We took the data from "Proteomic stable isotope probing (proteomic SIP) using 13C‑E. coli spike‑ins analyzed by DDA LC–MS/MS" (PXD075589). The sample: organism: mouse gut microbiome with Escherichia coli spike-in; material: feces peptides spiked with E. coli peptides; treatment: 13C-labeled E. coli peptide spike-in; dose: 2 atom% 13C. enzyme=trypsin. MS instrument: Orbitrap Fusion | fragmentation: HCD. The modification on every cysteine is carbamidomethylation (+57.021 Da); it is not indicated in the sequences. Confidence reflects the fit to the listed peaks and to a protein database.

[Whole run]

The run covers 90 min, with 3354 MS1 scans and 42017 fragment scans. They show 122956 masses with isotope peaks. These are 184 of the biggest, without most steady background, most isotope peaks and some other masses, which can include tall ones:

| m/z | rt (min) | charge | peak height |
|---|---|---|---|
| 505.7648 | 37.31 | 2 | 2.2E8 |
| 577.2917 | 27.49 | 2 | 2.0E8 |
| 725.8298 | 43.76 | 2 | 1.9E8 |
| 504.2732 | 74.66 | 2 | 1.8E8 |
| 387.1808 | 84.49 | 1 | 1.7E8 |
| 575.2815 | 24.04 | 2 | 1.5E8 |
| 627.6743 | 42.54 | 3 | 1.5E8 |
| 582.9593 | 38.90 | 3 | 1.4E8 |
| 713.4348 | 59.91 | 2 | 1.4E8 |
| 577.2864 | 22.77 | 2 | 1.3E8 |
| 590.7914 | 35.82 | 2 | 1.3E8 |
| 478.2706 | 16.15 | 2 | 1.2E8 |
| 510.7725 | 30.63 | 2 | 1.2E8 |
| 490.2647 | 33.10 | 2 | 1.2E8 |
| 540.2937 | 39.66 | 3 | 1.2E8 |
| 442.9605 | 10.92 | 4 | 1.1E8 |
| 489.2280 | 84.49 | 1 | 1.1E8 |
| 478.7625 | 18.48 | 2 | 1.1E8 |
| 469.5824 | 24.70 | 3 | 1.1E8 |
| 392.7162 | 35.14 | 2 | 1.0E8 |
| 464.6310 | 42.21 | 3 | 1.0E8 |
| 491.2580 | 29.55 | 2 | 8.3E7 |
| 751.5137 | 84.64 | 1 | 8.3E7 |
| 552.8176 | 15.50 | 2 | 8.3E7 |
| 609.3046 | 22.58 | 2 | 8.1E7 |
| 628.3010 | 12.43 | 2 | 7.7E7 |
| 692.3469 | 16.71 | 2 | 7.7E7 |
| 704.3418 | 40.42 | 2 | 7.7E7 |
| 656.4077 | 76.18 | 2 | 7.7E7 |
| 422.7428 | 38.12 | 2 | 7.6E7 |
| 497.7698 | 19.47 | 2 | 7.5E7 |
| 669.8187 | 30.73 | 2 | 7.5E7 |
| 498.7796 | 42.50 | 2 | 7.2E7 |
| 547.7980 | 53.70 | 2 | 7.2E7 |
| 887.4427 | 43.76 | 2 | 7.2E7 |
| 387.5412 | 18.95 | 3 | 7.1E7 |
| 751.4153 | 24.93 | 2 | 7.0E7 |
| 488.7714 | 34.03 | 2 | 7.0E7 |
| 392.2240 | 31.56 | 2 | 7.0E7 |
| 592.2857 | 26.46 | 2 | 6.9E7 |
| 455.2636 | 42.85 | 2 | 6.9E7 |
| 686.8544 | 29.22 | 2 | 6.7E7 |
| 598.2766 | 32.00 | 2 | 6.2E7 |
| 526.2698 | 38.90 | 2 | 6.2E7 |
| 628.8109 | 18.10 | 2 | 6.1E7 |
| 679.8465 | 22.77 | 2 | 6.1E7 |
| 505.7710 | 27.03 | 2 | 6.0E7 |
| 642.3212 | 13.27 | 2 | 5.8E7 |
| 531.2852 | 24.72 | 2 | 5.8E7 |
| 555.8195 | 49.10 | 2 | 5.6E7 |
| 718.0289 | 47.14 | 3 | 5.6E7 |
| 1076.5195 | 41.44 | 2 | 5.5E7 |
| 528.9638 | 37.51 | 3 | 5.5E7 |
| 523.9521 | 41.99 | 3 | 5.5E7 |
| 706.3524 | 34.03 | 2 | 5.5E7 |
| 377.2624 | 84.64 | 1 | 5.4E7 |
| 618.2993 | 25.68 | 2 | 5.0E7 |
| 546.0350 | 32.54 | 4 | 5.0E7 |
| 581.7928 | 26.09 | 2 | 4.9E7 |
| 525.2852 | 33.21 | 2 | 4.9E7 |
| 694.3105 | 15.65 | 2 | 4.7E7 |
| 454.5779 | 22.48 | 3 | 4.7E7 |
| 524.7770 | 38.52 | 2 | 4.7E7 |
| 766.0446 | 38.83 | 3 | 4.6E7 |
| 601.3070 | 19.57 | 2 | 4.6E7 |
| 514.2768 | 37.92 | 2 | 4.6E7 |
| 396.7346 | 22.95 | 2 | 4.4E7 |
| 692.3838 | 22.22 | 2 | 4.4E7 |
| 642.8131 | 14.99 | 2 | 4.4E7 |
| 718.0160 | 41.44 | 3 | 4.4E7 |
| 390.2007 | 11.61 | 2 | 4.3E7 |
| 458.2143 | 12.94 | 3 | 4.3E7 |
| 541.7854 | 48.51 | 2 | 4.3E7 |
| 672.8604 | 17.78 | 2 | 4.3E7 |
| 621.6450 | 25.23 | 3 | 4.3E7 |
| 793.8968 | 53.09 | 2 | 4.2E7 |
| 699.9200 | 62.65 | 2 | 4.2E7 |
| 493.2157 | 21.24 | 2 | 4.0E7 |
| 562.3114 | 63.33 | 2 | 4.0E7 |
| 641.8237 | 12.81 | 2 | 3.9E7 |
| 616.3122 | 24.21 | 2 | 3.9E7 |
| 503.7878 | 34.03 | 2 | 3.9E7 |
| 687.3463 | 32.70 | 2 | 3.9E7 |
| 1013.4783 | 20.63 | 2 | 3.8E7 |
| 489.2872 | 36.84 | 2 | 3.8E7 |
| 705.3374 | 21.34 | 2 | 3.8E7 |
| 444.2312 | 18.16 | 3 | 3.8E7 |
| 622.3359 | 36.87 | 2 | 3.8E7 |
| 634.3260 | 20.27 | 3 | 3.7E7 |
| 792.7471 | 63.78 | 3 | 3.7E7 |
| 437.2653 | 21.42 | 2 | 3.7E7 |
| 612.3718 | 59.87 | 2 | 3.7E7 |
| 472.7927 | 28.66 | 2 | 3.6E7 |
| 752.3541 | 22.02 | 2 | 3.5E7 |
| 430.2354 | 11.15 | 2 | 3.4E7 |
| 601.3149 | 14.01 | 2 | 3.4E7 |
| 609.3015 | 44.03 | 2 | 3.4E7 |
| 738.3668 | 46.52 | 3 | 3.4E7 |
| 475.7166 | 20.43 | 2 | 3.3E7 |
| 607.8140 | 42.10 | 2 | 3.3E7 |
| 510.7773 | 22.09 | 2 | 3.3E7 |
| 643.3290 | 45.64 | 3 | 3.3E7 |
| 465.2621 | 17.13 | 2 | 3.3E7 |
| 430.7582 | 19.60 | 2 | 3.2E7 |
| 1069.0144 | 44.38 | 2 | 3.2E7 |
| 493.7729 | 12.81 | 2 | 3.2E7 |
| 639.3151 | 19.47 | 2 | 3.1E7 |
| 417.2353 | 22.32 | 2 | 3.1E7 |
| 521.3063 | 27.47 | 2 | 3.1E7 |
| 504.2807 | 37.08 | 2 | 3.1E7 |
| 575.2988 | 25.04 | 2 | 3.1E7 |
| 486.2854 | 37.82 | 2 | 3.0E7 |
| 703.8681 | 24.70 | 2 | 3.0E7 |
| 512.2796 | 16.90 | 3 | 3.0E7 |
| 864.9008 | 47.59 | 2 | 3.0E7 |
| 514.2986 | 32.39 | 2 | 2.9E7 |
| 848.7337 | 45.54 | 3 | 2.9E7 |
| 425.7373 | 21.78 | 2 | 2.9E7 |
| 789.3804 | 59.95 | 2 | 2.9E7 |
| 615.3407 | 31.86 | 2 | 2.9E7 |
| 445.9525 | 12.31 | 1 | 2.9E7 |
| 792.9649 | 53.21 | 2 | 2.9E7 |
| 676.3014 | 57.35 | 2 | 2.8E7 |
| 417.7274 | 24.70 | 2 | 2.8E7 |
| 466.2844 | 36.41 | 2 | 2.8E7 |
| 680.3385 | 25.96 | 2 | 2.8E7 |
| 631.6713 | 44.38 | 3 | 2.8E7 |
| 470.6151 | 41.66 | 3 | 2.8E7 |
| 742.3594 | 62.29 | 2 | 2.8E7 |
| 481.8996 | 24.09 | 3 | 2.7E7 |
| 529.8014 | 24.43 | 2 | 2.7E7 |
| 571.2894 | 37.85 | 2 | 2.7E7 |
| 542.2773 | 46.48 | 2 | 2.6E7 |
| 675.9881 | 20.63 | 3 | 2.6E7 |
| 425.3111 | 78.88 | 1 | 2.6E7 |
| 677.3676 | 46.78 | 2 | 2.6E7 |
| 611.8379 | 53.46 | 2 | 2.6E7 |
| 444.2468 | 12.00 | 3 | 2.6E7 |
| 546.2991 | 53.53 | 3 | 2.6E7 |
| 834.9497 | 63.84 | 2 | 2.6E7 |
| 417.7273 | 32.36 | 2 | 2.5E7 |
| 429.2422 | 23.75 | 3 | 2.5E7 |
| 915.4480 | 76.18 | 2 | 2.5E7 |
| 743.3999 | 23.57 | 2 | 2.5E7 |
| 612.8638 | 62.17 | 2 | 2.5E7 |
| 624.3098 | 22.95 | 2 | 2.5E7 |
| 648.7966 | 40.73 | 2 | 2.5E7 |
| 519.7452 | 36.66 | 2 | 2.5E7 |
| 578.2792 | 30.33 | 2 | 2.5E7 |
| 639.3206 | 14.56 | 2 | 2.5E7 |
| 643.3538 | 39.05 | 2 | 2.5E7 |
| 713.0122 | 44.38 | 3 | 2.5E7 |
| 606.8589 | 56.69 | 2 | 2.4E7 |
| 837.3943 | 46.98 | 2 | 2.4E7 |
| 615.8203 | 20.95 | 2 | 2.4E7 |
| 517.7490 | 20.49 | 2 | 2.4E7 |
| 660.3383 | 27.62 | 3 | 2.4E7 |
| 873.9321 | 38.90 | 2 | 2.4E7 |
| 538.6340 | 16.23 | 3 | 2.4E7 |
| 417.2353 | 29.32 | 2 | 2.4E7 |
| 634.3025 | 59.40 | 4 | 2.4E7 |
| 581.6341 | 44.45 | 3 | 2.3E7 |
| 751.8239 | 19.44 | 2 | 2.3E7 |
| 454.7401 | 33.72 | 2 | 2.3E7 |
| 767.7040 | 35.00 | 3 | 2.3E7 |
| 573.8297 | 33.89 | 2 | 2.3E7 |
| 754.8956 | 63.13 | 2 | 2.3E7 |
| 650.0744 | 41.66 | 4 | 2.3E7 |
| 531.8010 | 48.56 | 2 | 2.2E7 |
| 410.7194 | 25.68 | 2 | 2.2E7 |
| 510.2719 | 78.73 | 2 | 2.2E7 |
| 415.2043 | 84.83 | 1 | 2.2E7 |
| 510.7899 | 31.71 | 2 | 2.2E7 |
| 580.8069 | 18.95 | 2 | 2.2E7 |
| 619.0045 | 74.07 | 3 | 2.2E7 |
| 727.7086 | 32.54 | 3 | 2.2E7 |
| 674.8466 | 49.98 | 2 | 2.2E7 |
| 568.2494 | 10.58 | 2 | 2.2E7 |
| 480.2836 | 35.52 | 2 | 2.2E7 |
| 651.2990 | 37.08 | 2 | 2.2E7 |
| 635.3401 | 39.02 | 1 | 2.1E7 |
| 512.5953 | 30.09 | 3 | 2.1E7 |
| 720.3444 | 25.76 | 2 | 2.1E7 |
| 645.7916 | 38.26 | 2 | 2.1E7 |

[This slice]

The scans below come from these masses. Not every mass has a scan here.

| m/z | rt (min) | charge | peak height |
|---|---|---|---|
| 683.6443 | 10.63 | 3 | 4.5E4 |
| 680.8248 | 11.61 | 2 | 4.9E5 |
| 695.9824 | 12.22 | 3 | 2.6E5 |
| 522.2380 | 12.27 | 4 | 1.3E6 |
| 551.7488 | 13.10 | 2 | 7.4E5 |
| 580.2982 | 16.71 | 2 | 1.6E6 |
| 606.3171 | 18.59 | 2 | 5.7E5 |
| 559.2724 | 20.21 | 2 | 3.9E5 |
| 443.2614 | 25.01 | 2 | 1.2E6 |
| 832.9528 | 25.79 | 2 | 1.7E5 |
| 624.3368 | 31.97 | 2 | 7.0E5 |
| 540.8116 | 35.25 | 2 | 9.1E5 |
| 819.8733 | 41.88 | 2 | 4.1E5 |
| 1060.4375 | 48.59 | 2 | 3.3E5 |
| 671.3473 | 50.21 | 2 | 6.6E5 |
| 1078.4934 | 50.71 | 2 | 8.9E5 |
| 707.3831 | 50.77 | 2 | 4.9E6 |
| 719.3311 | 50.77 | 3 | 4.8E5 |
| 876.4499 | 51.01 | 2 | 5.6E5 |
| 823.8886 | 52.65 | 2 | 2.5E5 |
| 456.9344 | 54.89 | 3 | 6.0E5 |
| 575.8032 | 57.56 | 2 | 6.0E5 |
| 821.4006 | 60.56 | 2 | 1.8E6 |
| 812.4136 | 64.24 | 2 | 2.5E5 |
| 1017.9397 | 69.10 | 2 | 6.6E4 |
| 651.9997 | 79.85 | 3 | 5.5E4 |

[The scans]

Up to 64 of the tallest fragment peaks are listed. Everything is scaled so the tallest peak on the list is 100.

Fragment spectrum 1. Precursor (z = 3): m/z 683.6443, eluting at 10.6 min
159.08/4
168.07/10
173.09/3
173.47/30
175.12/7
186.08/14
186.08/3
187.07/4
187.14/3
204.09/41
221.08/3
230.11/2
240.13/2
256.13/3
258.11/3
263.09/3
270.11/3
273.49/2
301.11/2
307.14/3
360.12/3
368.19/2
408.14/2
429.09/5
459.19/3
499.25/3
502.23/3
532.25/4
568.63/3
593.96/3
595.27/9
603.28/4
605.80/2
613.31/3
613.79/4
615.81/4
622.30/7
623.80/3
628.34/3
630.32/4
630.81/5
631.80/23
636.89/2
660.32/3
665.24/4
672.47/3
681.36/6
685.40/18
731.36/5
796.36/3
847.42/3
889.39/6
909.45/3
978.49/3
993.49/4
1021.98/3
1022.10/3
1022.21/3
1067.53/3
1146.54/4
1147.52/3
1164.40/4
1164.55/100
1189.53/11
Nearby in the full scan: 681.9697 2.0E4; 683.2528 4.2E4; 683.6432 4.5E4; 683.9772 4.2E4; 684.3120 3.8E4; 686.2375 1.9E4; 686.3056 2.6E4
Candidate: none found

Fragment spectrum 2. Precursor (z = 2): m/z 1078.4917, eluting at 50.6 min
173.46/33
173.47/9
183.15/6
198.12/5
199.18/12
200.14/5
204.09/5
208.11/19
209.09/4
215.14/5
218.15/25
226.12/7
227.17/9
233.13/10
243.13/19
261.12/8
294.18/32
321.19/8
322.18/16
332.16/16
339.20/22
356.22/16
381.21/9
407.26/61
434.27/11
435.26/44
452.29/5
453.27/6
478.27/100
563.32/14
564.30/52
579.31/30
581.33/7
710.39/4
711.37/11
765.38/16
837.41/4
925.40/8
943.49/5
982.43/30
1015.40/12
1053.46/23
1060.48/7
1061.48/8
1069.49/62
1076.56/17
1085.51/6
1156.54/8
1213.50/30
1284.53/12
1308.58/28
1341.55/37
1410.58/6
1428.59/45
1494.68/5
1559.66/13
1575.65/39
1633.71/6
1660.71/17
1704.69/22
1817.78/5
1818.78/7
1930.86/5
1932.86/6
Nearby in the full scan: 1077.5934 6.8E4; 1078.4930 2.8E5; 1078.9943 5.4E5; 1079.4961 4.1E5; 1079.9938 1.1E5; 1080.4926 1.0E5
Candidate: QPLLEFSGACAGCGETPYAK (confidence 99%)
Annotation: 198.12 = a2, 199.18 = int LL-CO, 200.14 = y2-H2O, 208.11 = b2-H2O, 209.09 = b2-NH3, 215.14 = int LE-CO, 218.15 = y2, 226.12 = b2, 227.17 = int LL, 233.13 = int PY-CO, 243.13 = int LE, 261.12 = int PY, 321.19 = b3-H2O, 322.18 = b3-NH3, 332.16 = int PYA, 339.20 = b3, 356.22 = int LLE, 381.21 = y3, 434.27 = b4-H2O, 435.26 = b4-NH3, 452.29 = b4, 453.27 = int PLLE, 478.27 = y4, 563.32 = b5-H2O, 564.30 = b5-NH3, 579.31 = y5, 581.33 = b5, 710.39 = b6-H2O, 711.37 = b6-NH3, 765.38 = y7, 925.40 = y8, 943.49 = b9, 982.43 = y9, 1053.46 = y10, 1069.49 = precursor-H2O²⁺, 1085.51 = b10-H2O, 1156.54 = b11-H2O, 1213.50 = y11, 1284.53 = y12, 1341.55 = y13, 1410.58 = y14-H2O, 1428.59 = y14, 1559.66 = b15-H2O, 1575.65 = y15, 1660.71 = b16-H2O, 1704.69 = y16, 1817.78 = y17, 1818.78 = y17 M+1, 1930.86 = y18

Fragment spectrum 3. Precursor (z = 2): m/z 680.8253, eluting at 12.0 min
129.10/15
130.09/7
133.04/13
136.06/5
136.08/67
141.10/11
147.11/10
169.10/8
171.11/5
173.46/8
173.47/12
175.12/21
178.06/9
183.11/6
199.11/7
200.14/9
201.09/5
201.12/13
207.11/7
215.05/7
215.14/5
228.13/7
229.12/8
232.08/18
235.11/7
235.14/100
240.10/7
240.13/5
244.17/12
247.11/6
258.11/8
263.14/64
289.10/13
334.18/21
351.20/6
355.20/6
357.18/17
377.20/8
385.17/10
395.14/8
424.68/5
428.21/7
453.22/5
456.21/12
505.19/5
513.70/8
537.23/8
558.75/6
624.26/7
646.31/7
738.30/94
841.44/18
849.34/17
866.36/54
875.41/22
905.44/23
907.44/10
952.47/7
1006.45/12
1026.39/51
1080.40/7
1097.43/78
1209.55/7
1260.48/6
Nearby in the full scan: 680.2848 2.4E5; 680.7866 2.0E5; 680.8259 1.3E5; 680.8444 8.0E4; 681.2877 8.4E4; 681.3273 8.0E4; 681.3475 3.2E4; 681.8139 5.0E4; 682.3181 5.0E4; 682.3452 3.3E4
Candidate: APTGEPAAAAEM(+15.99)TK (confidence 60%)
Annotation: 129.10 = y1-H2O, 130.09 = y1-NH3, 141.10 = a2, 147.11 = y1, 169.10 = b2, 428.21 = a5, 453.22 = y9²⁺, 456.21 = b5, 841.44 = y9-CH4SO, 905.44 = y9
Probably mixed in: VYACQGGSCAMR [z=2] - 175.12 = y1, 263.14 = b2, 334.18 = b3, 377.20 = y3, 537.23 = y4, 624.26 = y5, 738.30 = y7, 866.36 = y8, 1026.39 = y9, 1097.43 = y10, 1260.48 = y11

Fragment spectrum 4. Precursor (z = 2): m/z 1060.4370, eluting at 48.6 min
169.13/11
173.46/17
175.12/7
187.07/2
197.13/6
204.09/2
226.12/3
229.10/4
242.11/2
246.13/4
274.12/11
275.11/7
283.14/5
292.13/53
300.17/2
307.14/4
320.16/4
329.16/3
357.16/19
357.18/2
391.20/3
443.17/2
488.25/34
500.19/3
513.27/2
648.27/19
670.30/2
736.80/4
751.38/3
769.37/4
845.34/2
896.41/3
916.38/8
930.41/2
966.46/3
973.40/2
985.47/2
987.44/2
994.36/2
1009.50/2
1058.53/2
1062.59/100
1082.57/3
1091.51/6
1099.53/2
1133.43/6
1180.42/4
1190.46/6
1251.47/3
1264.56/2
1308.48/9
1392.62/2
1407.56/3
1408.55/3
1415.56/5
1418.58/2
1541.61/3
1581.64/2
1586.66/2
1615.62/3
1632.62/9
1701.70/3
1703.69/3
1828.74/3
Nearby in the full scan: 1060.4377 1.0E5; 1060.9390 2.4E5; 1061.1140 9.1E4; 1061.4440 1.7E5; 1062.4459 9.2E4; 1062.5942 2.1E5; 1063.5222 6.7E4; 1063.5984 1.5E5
Candidate: APGSSLGCGEGCGPQGCPVCL (confidence 99%)
Annotation: 226.12 = b3, 242.11 = int PGS, 274.12 = y2-H2O, 283.14 = int GPQ, 292.13 = y2, 357.16 = int CPV, 391.20 = y3, 443.17 = int CGPQ, 488.25 = y4, 513.27 = b6, 916.38 = b10, 930.41 = y8, 973.40 = b11, 987.44 = y9, 1133.43 = b12, 1190.46 = b13, 1415.56 = b15, 1632.62 = b17, 1828.74 = b19

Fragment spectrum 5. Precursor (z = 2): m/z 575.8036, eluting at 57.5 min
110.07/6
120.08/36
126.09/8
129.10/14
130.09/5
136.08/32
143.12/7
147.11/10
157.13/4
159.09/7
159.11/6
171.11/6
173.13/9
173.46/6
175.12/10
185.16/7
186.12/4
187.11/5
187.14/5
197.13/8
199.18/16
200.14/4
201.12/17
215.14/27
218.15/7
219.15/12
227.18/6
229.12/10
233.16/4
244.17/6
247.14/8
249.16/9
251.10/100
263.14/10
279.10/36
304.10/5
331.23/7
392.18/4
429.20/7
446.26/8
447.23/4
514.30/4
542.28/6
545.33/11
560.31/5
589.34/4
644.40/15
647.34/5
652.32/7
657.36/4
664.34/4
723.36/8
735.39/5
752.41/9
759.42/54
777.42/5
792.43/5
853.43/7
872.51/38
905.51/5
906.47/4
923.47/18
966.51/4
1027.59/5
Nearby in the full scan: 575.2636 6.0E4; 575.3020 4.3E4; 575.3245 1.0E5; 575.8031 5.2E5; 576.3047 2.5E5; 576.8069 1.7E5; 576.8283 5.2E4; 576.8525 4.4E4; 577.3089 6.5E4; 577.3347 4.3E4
Candidate: DYIN(+0.98)VVDLAK (confidence 99%)
Annotation: 129.10 = y1-H2O, 130.09 = y1-NH3, 136.08 = Y immonium, 147.11 = y1, 200.14 = y2-H2O, 201.12 = y2-NH3, 218.15 = y2, 229.12 = int IN(+0.98), 251.10 = a2, 279.10 = b2, 331.23 = y3, 392.18 = b3, 429.20 = int N(+0.98)VVD, 446.26 = y4, 545.33 = y5, 644.40 = y6, 759.42 = y7, 872.51 = y8

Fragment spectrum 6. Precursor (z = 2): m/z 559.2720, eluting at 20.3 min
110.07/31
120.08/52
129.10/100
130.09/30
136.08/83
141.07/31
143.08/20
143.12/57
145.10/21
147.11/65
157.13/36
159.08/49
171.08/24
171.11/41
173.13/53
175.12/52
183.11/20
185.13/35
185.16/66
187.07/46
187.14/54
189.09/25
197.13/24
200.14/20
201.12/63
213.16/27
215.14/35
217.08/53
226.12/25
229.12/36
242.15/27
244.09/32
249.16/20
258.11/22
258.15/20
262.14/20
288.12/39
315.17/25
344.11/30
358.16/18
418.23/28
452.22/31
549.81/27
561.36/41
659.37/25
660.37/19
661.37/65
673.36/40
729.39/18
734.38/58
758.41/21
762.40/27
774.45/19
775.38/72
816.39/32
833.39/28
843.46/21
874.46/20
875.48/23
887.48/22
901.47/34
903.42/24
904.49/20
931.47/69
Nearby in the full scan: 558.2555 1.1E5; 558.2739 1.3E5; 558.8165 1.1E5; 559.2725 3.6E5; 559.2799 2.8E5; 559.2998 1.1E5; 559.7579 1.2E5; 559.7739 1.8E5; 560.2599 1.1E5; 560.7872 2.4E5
Candidate: none found

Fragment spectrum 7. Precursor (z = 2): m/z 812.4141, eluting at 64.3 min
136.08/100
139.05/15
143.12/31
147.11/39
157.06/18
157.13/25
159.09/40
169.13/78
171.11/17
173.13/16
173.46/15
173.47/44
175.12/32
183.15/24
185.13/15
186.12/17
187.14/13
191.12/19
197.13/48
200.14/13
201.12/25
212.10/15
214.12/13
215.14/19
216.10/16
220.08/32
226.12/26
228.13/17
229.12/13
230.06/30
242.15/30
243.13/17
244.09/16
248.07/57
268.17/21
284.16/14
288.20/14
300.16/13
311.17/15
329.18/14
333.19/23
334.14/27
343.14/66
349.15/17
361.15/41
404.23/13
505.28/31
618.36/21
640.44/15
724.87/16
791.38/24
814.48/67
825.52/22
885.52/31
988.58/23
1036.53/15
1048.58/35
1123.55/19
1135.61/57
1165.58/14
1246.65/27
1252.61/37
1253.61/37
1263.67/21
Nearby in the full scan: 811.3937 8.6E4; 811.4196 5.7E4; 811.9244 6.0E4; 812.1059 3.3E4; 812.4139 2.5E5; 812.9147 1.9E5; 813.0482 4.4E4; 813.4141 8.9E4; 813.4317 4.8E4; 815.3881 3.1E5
Candidate: CSIQSYAPVLTAWK (confidence 99%)
Annotation: 136.08 = Y immonium, 147.11 = y1, 159.09 = W immonium, 169.13 = int PV-CO, 173.13 = int SI-CO, 187.14 = int LT-CO, 197.13 = int PV, 201.12 = int SI, 215.14 = int LT, 216.10 = int QS, 220.08 = a2, 230.06 = b2-H2O, 242.15 = int IQ, 248.07 = b2, 268.17 = int APV, 311.17 = int SIQ-H2O, 329.18 = int SIQ, 333.19 = y2, 343.14 = b3-H2O, 361.15 = b3, 404.23 = y3, 505.28 = y4, 618.36 = y5, 814.48 = y7, 885.52 = y8, 1048.58 = y9, 1135.61 = y10, 1246.65 = y11-NH3, 1263.67 = y11

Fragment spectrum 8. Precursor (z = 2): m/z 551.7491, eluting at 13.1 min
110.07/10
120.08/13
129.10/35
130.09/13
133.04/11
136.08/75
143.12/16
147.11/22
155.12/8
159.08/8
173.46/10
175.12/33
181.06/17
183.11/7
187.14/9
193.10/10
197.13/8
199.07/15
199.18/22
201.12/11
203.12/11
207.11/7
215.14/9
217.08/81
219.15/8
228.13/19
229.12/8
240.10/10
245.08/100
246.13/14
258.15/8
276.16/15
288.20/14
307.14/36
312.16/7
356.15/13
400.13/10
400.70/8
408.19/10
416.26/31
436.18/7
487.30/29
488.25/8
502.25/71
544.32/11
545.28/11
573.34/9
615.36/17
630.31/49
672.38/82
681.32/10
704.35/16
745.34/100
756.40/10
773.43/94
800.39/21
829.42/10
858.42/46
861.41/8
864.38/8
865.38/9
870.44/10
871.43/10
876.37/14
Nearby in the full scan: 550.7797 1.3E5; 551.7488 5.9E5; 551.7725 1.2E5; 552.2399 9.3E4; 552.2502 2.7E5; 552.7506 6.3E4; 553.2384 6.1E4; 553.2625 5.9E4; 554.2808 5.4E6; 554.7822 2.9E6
Candidate: DEIDGAPEEK (confidence 99%)
Annotation: 129.10 = y1-H2O, 130.09 = y1-NH3, 147.11 = y1, 217.08 = a2, 245.08 = b2, 258.15 = y2-H2O, 276.16 = y2, 356.15 = int PEE, 502.25 = y4, 630.31 = y6, 745.34 = y7, 858.42 = y8

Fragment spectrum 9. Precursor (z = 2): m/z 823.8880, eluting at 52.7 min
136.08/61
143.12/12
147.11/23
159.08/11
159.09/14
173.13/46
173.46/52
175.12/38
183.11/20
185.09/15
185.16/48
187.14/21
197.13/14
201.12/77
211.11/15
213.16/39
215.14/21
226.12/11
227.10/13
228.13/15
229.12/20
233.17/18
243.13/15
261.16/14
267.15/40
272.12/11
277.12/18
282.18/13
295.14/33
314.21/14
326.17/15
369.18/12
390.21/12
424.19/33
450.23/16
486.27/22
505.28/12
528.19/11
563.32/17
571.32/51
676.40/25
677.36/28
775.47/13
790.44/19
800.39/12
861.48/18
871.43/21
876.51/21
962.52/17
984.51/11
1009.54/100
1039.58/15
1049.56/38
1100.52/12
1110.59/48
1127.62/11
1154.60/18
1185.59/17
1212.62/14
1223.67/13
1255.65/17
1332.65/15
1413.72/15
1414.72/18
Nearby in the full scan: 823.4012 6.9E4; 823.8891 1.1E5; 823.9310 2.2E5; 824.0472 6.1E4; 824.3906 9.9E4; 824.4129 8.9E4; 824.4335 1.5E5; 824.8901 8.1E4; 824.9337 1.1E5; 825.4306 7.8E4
Candidate: EMSSYSTALSSITGGR (confidence 85%); EMSSYSTALSSLTGGR (confidence 15%)
Mass alone cannot separate the I and L versions.
Annotation (best match): 136.08 = Y immonium, 175.12 = y1, 390.21 = y4, 486.27 = y5-NH3, 677.36 = y7, 790.44 = y8, 861.48 = y9, 962.52 = y10, 1049.56 = y11, 1212.62 = y12

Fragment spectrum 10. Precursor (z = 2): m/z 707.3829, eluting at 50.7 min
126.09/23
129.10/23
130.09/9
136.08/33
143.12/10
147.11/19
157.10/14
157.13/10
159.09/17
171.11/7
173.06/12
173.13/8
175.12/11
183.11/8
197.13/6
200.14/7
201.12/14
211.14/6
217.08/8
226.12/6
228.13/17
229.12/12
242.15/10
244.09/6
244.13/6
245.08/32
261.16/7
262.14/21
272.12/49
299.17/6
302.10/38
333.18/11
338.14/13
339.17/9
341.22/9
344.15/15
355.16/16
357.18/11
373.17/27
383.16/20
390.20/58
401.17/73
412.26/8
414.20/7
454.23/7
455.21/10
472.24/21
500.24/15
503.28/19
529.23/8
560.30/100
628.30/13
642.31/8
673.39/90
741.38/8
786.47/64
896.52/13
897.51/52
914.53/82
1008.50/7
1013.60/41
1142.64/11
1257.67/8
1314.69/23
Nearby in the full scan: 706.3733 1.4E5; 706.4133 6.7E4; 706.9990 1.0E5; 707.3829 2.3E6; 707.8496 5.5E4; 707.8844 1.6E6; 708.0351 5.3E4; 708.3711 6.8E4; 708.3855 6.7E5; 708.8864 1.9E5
Candidate: EAAIADLGIGLENK (confidence 55%); EAAIDALGIGLENK (confidence 30%); EAAIADGLIGLENK (confidence 5%)
The order of two neighbouring residues is in doubt.
Annotation (best match): 129.10 = y1-H2O, 130.09 = y1-NH3, 147.11 = y1, 228.13 = int GIG, 244.13 = a3, 261.16 = y2, 272.12 = b3, 339.17 = int LEN-H2O, 341.22 = int LGIG, 357.18 = int LEN, 373.17 = y3-NH3, 390.20 = y3, 414.20 = int GLEN, 503.28 = y4, 560.30 = y5, 673.39 = y6, 741.38 = b8, 1142.64 = y11

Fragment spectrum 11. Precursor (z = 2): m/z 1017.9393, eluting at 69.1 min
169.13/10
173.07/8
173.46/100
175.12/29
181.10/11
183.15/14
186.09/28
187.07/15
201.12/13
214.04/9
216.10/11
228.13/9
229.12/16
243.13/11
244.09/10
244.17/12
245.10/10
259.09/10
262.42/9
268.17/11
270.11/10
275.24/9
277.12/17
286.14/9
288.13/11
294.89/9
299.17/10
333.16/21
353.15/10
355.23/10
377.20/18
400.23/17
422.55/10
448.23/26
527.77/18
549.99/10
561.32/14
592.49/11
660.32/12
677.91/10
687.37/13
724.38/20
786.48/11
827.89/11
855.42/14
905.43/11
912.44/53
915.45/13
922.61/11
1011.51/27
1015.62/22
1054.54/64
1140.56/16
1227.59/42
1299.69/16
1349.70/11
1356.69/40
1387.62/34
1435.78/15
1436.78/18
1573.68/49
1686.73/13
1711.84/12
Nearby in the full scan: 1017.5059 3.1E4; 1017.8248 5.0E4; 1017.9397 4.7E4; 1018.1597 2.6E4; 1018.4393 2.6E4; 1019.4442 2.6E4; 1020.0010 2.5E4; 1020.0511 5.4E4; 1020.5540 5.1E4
Candidate: DNFTGECAEVGMYLAMAR (confidence 99%)
Annotation: 175.12 = y1, 377.20 = y3, 448.23 = y4, 561.32 = y5, 724.38 = y6, 855.42 = y7, 912.44 = y8, 1011.51 = y9, 1140.56 = y10

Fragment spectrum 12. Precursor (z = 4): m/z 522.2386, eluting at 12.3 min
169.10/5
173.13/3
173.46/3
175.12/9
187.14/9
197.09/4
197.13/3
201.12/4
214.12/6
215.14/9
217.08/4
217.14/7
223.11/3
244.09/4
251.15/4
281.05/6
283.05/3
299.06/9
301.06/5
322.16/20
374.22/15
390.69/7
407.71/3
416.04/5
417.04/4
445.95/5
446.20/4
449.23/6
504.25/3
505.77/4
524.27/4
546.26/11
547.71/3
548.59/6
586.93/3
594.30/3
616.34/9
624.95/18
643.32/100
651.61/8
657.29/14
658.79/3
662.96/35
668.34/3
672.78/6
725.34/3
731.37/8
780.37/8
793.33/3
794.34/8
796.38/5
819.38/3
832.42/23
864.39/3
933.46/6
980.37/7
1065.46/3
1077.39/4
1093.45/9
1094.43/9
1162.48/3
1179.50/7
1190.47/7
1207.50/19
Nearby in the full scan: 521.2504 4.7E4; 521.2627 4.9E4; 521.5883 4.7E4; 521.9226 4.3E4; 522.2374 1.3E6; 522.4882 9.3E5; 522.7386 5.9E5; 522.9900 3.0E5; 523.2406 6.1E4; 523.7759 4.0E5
Candidate: VNNDDRDSYNLHPGDAQR (confidence 99%)
Annotation: 175.12 = y1, 197.09 = b2-NH3, 214.12 = b2, 244.09 = int GDA, 251.15 = int LH, 322.16 = y6²⁺, 374.22 = y3, 390.69 = y7²⁺, 504.25 = y9²⁺, 546.26 = y5, 548.59 = y14³⁺, 586.93 = y15³⁺, 624.95 = y16³⁺, 643.32 = y6, 662.96 = y17³⁺, 780.37 = y7

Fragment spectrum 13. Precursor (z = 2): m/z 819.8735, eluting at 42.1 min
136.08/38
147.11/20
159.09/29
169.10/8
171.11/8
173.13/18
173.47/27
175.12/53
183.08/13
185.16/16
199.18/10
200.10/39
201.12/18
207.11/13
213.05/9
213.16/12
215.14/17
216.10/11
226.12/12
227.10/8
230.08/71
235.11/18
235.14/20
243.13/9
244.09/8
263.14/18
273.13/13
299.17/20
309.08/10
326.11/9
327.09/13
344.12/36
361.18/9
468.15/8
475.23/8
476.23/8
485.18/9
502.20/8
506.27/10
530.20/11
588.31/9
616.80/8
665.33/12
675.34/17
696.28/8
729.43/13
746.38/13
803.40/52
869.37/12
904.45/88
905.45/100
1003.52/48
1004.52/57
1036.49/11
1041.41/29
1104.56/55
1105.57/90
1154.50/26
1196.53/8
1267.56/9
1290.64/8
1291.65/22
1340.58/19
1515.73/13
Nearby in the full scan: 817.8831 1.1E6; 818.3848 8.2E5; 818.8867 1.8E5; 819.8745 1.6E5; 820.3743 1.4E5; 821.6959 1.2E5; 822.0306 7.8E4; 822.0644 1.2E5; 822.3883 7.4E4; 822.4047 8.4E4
Candidate: AQVWLGDGYDEETR (confidence 90%)
Annotation: 136.08 = Y immonium, 159.09 = W immonium, 175.12 = y1, 183.08 = b2-NH3, 200.10 = b2, 299.17 = b3, 869.37 = y7, 1041.41 = y9, 1154.50 = y10, 1340.58 = y11

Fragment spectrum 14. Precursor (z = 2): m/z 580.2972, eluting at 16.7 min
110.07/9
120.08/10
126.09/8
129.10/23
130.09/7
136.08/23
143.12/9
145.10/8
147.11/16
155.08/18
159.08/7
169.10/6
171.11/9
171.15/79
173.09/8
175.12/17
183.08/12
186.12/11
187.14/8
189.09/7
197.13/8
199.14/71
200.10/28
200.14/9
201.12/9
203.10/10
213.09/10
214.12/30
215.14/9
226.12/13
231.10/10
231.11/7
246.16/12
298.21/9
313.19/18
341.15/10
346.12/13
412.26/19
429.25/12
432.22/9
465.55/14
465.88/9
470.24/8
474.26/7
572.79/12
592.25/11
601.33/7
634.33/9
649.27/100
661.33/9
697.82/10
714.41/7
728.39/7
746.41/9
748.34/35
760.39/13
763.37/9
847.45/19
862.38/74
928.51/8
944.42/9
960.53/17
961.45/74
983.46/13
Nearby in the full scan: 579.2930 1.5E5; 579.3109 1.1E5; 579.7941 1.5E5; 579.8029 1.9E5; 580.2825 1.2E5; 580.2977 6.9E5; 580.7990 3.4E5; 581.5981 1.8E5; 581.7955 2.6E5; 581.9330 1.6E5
Candidate: VVVNHHDPDK (confidence 50%)
Annotation: 110.07 = H immonium, 129.10 = y1-H2O, 130.09 = y1-NH3, 147.11 = y1, 171.15 = a2, 199.14 = b2, 298.21 = b3, 313.19 = int VVN, 412.26 = b4, 748.34 = y6, 862.38 = y7, 944.42 = y8-NH3, 961.45 = y8

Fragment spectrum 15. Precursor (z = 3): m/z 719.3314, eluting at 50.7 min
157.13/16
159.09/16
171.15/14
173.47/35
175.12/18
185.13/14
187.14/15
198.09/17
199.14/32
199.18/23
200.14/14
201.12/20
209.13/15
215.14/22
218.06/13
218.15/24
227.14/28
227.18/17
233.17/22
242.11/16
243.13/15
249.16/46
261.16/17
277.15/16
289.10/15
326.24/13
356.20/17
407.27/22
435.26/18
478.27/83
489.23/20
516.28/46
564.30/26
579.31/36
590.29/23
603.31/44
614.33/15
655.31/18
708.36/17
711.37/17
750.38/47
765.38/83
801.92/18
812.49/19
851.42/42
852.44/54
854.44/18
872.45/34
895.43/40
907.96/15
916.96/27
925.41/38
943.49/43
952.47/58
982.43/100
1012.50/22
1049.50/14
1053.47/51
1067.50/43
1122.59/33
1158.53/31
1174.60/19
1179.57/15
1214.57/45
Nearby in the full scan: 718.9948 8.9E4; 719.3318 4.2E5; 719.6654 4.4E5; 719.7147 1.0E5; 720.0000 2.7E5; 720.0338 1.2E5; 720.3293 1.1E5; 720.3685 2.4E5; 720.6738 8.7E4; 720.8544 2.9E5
The same neutral mass as scan 2, at another charge and at about the same time. Shared peaks include scan 2's b9, y2, y4, y5, y7, y8, y9 and y10.
Candidate: QPLLEFSGACAGCGETPYAK (confidence 99%)
Annotation: 200.14 = y2-H2O, 201.12 = y2-NH3, 218.15 = y2, 289.10 = int GAC, 435.26 = b4-NH3, 478.27 = y4, 564.30 = b5-NH3, 579.31 = y5, 708.36 = y6, 711.37 = b6-NH3, 765.38 = y7, 854.44 = b8-H2O, 872.45 = b8, 925.41 = y8, 943.49 = b9, 982.43 = y9, 1053.47 = y10

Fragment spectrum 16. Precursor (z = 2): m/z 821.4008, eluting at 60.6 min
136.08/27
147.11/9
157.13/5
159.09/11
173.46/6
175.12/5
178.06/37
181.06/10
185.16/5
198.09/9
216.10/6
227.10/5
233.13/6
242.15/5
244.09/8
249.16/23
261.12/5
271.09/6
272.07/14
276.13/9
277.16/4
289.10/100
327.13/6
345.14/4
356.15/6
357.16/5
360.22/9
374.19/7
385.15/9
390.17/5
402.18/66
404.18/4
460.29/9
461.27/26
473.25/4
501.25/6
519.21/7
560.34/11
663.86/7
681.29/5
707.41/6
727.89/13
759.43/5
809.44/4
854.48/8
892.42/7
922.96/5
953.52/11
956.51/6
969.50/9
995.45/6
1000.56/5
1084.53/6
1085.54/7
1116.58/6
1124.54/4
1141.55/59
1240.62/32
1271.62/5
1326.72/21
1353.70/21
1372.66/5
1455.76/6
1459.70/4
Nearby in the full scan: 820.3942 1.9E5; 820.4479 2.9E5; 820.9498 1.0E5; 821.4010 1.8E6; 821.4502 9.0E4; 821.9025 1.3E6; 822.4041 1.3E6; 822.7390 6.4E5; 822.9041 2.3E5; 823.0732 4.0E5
Candidate: CQLVGDDFFVTNVK (confidence 75%)
Annotation: 147.11 = y1, 198.09 = int TN-H2O, 216.10 = int TN, 242.15 = int QL, 271.09 = b2-H2O, 272.07 = b2-NH3, 289.10 = b2, 360.22 = y3, 374.19 = a3, 385.15 = b3-NH3, 402.18 = b3, 461.27 = y4, 473.25 = a4, 501.25 = b4, 560.34 = y5, 707.41 = y6, 854.48 = y7, 969.50 = y8, 1084.53 = y9, 1124.54 = y10-NH3, 1141.55 = y10, 1240.62 = y11, 1353.70 = y12

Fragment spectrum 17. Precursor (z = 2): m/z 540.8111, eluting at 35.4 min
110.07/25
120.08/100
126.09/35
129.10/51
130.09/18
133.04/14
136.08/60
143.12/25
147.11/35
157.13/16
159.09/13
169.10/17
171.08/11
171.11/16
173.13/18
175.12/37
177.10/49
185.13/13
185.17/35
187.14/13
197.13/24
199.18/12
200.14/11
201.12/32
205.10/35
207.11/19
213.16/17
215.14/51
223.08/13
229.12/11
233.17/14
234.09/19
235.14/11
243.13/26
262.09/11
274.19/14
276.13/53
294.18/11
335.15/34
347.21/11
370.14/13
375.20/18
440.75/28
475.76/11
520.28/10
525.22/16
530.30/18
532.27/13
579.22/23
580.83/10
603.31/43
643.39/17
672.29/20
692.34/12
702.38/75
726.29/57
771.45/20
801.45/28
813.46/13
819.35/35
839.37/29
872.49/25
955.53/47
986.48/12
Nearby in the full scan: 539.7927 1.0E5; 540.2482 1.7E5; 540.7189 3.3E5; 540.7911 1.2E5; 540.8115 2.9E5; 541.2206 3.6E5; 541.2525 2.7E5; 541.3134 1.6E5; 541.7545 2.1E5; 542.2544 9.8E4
Candidate: none found

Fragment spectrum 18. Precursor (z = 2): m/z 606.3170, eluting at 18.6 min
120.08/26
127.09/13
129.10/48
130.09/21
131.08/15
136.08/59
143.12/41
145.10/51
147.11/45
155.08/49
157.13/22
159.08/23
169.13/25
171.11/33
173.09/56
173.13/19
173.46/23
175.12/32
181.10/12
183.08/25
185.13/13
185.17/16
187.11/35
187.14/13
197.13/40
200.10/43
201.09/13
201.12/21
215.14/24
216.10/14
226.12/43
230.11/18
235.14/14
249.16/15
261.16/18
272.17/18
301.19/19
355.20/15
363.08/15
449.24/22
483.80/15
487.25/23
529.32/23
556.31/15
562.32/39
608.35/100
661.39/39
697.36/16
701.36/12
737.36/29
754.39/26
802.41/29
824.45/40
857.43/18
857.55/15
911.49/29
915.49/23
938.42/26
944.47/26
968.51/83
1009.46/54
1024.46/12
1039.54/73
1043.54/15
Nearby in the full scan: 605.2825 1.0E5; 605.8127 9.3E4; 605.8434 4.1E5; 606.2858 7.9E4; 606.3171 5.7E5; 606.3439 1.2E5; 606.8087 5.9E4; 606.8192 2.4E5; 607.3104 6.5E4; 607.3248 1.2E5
Candidate: ATAGSYVLNSTK (confidence 99%)
Annotation: 129.10 = y1-H2O, 130.09 = y1-NH3, 136.08 = Y immonium, 145.10 = a2, 147.11 = y1, 155.08 = b2-H2O, 173.09 = b2, 216.10 = int AGS, 226.12 = b3-H2O, 230.11 = int TAG, 449.24 = y4, 562.32 = y5, 661.39 = y6, 824.45 = y7, 911.49 = y8, 968.51 = y9, 1039.54 = y10

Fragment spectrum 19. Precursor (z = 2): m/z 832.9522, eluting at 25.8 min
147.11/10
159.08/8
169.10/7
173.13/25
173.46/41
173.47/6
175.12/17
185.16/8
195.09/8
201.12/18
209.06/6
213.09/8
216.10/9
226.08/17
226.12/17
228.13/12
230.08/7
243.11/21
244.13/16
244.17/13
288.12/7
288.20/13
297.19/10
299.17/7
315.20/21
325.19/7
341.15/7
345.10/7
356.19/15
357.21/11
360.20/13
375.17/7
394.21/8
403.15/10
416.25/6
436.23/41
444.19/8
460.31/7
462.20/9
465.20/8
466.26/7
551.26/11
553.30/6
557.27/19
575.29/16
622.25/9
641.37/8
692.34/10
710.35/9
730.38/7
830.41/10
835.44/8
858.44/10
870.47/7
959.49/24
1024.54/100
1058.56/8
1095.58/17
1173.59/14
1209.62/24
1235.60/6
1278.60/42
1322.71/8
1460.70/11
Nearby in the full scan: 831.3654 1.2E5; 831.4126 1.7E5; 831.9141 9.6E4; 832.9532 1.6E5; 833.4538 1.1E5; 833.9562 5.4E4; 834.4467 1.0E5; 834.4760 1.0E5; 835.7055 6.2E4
Candidate: VGSVLNAPGGPTAQTPAK (confidence 99%)
Annotation: 147.11 = y1, 201.12 = y2-NH3, 226.12 = b3-H2O, 244.13 = b3, 297.19 = y3-H2O, 299.17 = int LNA, 315.20 = y3, 325.19 = b4-H2O, 357.21 = int GSVL, 416.25 = y4, 553.30 = b6-NH3, 641.37 = b7, 870.47 = y9, 1024.54 = y11, 1095.58 = y12, 1209.62 = y13, 1322.71 = y14

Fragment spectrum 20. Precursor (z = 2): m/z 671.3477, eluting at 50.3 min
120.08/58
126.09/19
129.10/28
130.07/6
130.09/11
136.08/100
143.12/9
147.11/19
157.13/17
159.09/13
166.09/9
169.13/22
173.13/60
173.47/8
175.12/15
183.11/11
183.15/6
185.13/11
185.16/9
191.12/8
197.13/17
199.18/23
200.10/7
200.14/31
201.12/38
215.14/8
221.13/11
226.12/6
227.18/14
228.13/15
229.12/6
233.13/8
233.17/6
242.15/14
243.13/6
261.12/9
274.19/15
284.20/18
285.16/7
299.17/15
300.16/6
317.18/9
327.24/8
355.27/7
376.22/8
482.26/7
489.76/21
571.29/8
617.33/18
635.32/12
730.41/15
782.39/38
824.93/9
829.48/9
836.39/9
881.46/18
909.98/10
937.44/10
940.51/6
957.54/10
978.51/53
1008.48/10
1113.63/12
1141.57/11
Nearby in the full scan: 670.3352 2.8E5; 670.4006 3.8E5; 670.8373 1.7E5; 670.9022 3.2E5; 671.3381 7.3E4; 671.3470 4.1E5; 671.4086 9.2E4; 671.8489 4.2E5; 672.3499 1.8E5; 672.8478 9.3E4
Candidate: SIYPVFCVSAAK (confidence 99%)
Annotation: 120.08 = F immonium, 129.10 = y1-H2O, 130.09 = y1-NH3, 136.08 = Y immonium, 147.11 = y1, 169.13 = int PV-CO, 173.13 = a2, 183.11 = b2-H2O, 197.13 = int PV, 200.14 = y2-H2O, 201.12 = b2, 233.13 = int YP-CO, 261.12 = int YP, 376.22 = y4, 489.76 = y9²⁺, 571.29 = y10²⁺, 635.32 = y6, 782.39 = y7, 881.46 = y8, 978.51 = y9, 1141.57 = y10

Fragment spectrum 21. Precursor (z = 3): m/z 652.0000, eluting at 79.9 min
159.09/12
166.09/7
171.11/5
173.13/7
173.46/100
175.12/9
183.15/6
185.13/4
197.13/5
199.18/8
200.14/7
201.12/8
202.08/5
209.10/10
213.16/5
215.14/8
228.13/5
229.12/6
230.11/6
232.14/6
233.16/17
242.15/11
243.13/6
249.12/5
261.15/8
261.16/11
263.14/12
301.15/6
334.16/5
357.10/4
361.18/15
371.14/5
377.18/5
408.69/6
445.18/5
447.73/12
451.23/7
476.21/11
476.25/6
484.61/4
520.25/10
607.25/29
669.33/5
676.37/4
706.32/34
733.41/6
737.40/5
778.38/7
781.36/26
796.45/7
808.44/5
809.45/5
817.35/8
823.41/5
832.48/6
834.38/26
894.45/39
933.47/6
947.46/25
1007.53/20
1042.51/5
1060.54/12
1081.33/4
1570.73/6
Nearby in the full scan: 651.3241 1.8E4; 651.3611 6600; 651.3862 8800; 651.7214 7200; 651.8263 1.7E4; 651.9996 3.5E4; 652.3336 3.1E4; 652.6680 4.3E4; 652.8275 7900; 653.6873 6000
Candidate: AHPDVFNLLLQVMDEGR (confidence 99%)
Annotation: 175.12 = y1, 200.14 = int NL-CO, 209.10 = b2, 228.13 = int NL, 232.14 = y2, 242.15 = int LQ, 361.18 = y3, 408.69 = y7-H2O²⁺, 447.73 = b8²⁺, 476.21 = y4, 520.25 = b5, 607.25 = y5, 706.32 = y6, 781.36 = b7, 817.35 = y7-NH3, 834.38 = y7, 894.45 = b8, 933.47 = y16-NH3²⁺, 947.46 = y8, 1007.53 = b9, 1060.54 = y9

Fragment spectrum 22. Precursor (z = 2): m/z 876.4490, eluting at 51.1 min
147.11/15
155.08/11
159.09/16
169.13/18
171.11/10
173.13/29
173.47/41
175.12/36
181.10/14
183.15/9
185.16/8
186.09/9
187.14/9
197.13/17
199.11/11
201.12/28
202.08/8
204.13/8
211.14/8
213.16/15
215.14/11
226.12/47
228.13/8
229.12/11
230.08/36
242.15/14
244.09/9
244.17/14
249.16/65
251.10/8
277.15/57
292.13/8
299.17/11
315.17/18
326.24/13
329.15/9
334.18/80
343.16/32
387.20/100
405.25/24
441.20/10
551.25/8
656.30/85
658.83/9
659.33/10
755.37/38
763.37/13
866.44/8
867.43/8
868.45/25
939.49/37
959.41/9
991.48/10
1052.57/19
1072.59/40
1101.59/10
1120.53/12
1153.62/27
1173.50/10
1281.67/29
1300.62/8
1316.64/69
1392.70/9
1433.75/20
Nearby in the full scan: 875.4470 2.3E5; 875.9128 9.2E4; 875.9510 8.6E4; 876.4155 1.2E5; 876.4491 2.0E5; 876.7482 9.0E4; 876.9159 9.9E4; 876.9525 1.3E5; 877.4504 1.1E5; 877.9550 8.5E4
Candidate: NDLQGATLAIVPGDPDR (confidence 99%)
Annotation: 175.12 = y1, 202.08 = a2, 230.08 = b2, 299.17 = int LQG, 315.17 = a3, 343.16 = b3, 387.20 = y3, 656.30 = y6, 755.37 = y7, 866.44 = b9-H2O, 867.43 = b9-NH3, 868.45 = y8, 939.49 = y9, 1052.57 = y10, 1153.62 = y11, 1281.67 = y13, 1392.70 = y14-NH3

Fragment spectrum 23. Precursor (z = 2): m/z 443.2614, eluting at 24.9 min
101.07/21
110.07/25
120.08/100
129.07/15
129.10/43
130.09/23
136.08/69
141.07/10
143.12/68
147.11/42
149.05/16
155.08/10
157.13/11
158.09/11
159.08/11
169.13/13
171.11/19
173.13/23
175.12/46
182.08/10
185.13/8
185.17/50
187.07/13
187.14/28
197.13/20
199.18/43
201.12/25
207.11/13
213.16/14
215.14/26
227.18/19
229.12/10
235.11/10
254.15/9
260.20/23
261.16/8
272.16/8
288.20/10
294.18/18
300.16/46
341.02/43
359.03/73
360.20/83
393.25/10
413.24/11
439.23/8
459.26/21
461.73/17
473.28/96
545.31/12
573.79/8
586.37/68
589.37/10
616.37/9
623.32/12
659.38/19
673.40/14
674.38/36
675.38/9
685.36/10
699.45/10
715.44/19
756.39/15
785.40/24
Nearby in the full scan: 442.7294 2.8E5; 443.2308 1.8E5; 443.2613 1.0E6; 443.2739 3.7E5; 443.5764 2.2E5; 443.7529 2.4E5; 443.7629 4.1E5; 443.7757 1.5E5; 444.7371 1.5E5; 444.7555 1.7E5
Candidate: ADILIGAGR (confidence 99%)
Annotation: 158.09 = y1-NH3, 159.08 = a2, 175.12 = y1, 187.07 = b2, 272.16 = a3, 300.16 = b3, 360.20 = y4, 413.24 = b4, 473.28 = y5, 586.37 = y6, 699.45 = y7

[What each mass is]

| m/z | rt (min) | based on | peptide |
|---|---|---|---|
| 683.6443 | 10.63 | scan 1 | unknown |
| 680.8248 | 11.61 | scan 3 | APTGEPAAAAEM(+15.99)TK (uncertain) |
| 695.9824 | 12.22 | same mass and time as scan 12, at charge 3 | VNNDDRDSYNLHPGDAQR |
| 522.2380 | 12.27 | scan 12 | VNNDDRDSYNLHPGDAQR |
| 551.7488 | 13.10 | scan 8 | DEIDGAPEEK |
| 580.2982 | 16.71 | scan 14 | VVVNHHDPDK (only a guess) |
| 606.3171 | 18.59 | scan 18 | ATAGSYVLNSTK |
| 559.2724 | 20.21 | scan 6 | unknown |
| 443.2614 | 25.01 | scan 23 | ADILIGAGR |
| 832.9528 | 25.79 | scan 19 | VGSVLNAPGGPTAQTPAK |
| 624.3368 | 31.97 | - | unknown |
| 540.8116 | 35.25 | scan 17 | unknown |
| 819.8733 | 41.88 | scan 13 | AQVWLGDGYDEETR |
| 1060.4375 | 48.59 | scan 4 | APGSSLGCGEGCGPQGCPVCL |
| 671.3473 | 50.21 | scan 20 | SIYPVFCVSAAK |
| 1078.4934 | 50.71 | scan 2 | QPLLEFSGACAGCGETPYAK |
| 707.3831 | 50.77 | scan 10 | EAAIADLGIGLENK (uncertain) |
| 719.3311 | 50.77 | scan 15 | QPLLEFSGACAGCGETPYAK |
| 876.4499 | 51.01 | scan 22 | NDLQGATLAIVPGDPDR |
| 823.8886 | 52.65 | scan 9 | EMSSYSTALSSITGGR |
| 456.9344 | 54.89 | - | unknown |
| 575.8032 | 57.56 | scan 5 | DYIN(+0.98)VVDLAK |
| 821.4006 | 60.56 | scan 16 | CQLVGDDFFVTNVK (uncertain) |
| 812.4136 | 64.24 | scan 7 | CSIQSYAPVLTAWK |
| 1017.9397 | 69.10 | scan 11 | DNFTGECAEVGMYLAMAR |
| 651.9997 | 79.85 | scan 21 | AHPDVFNLLLQVMDEGR |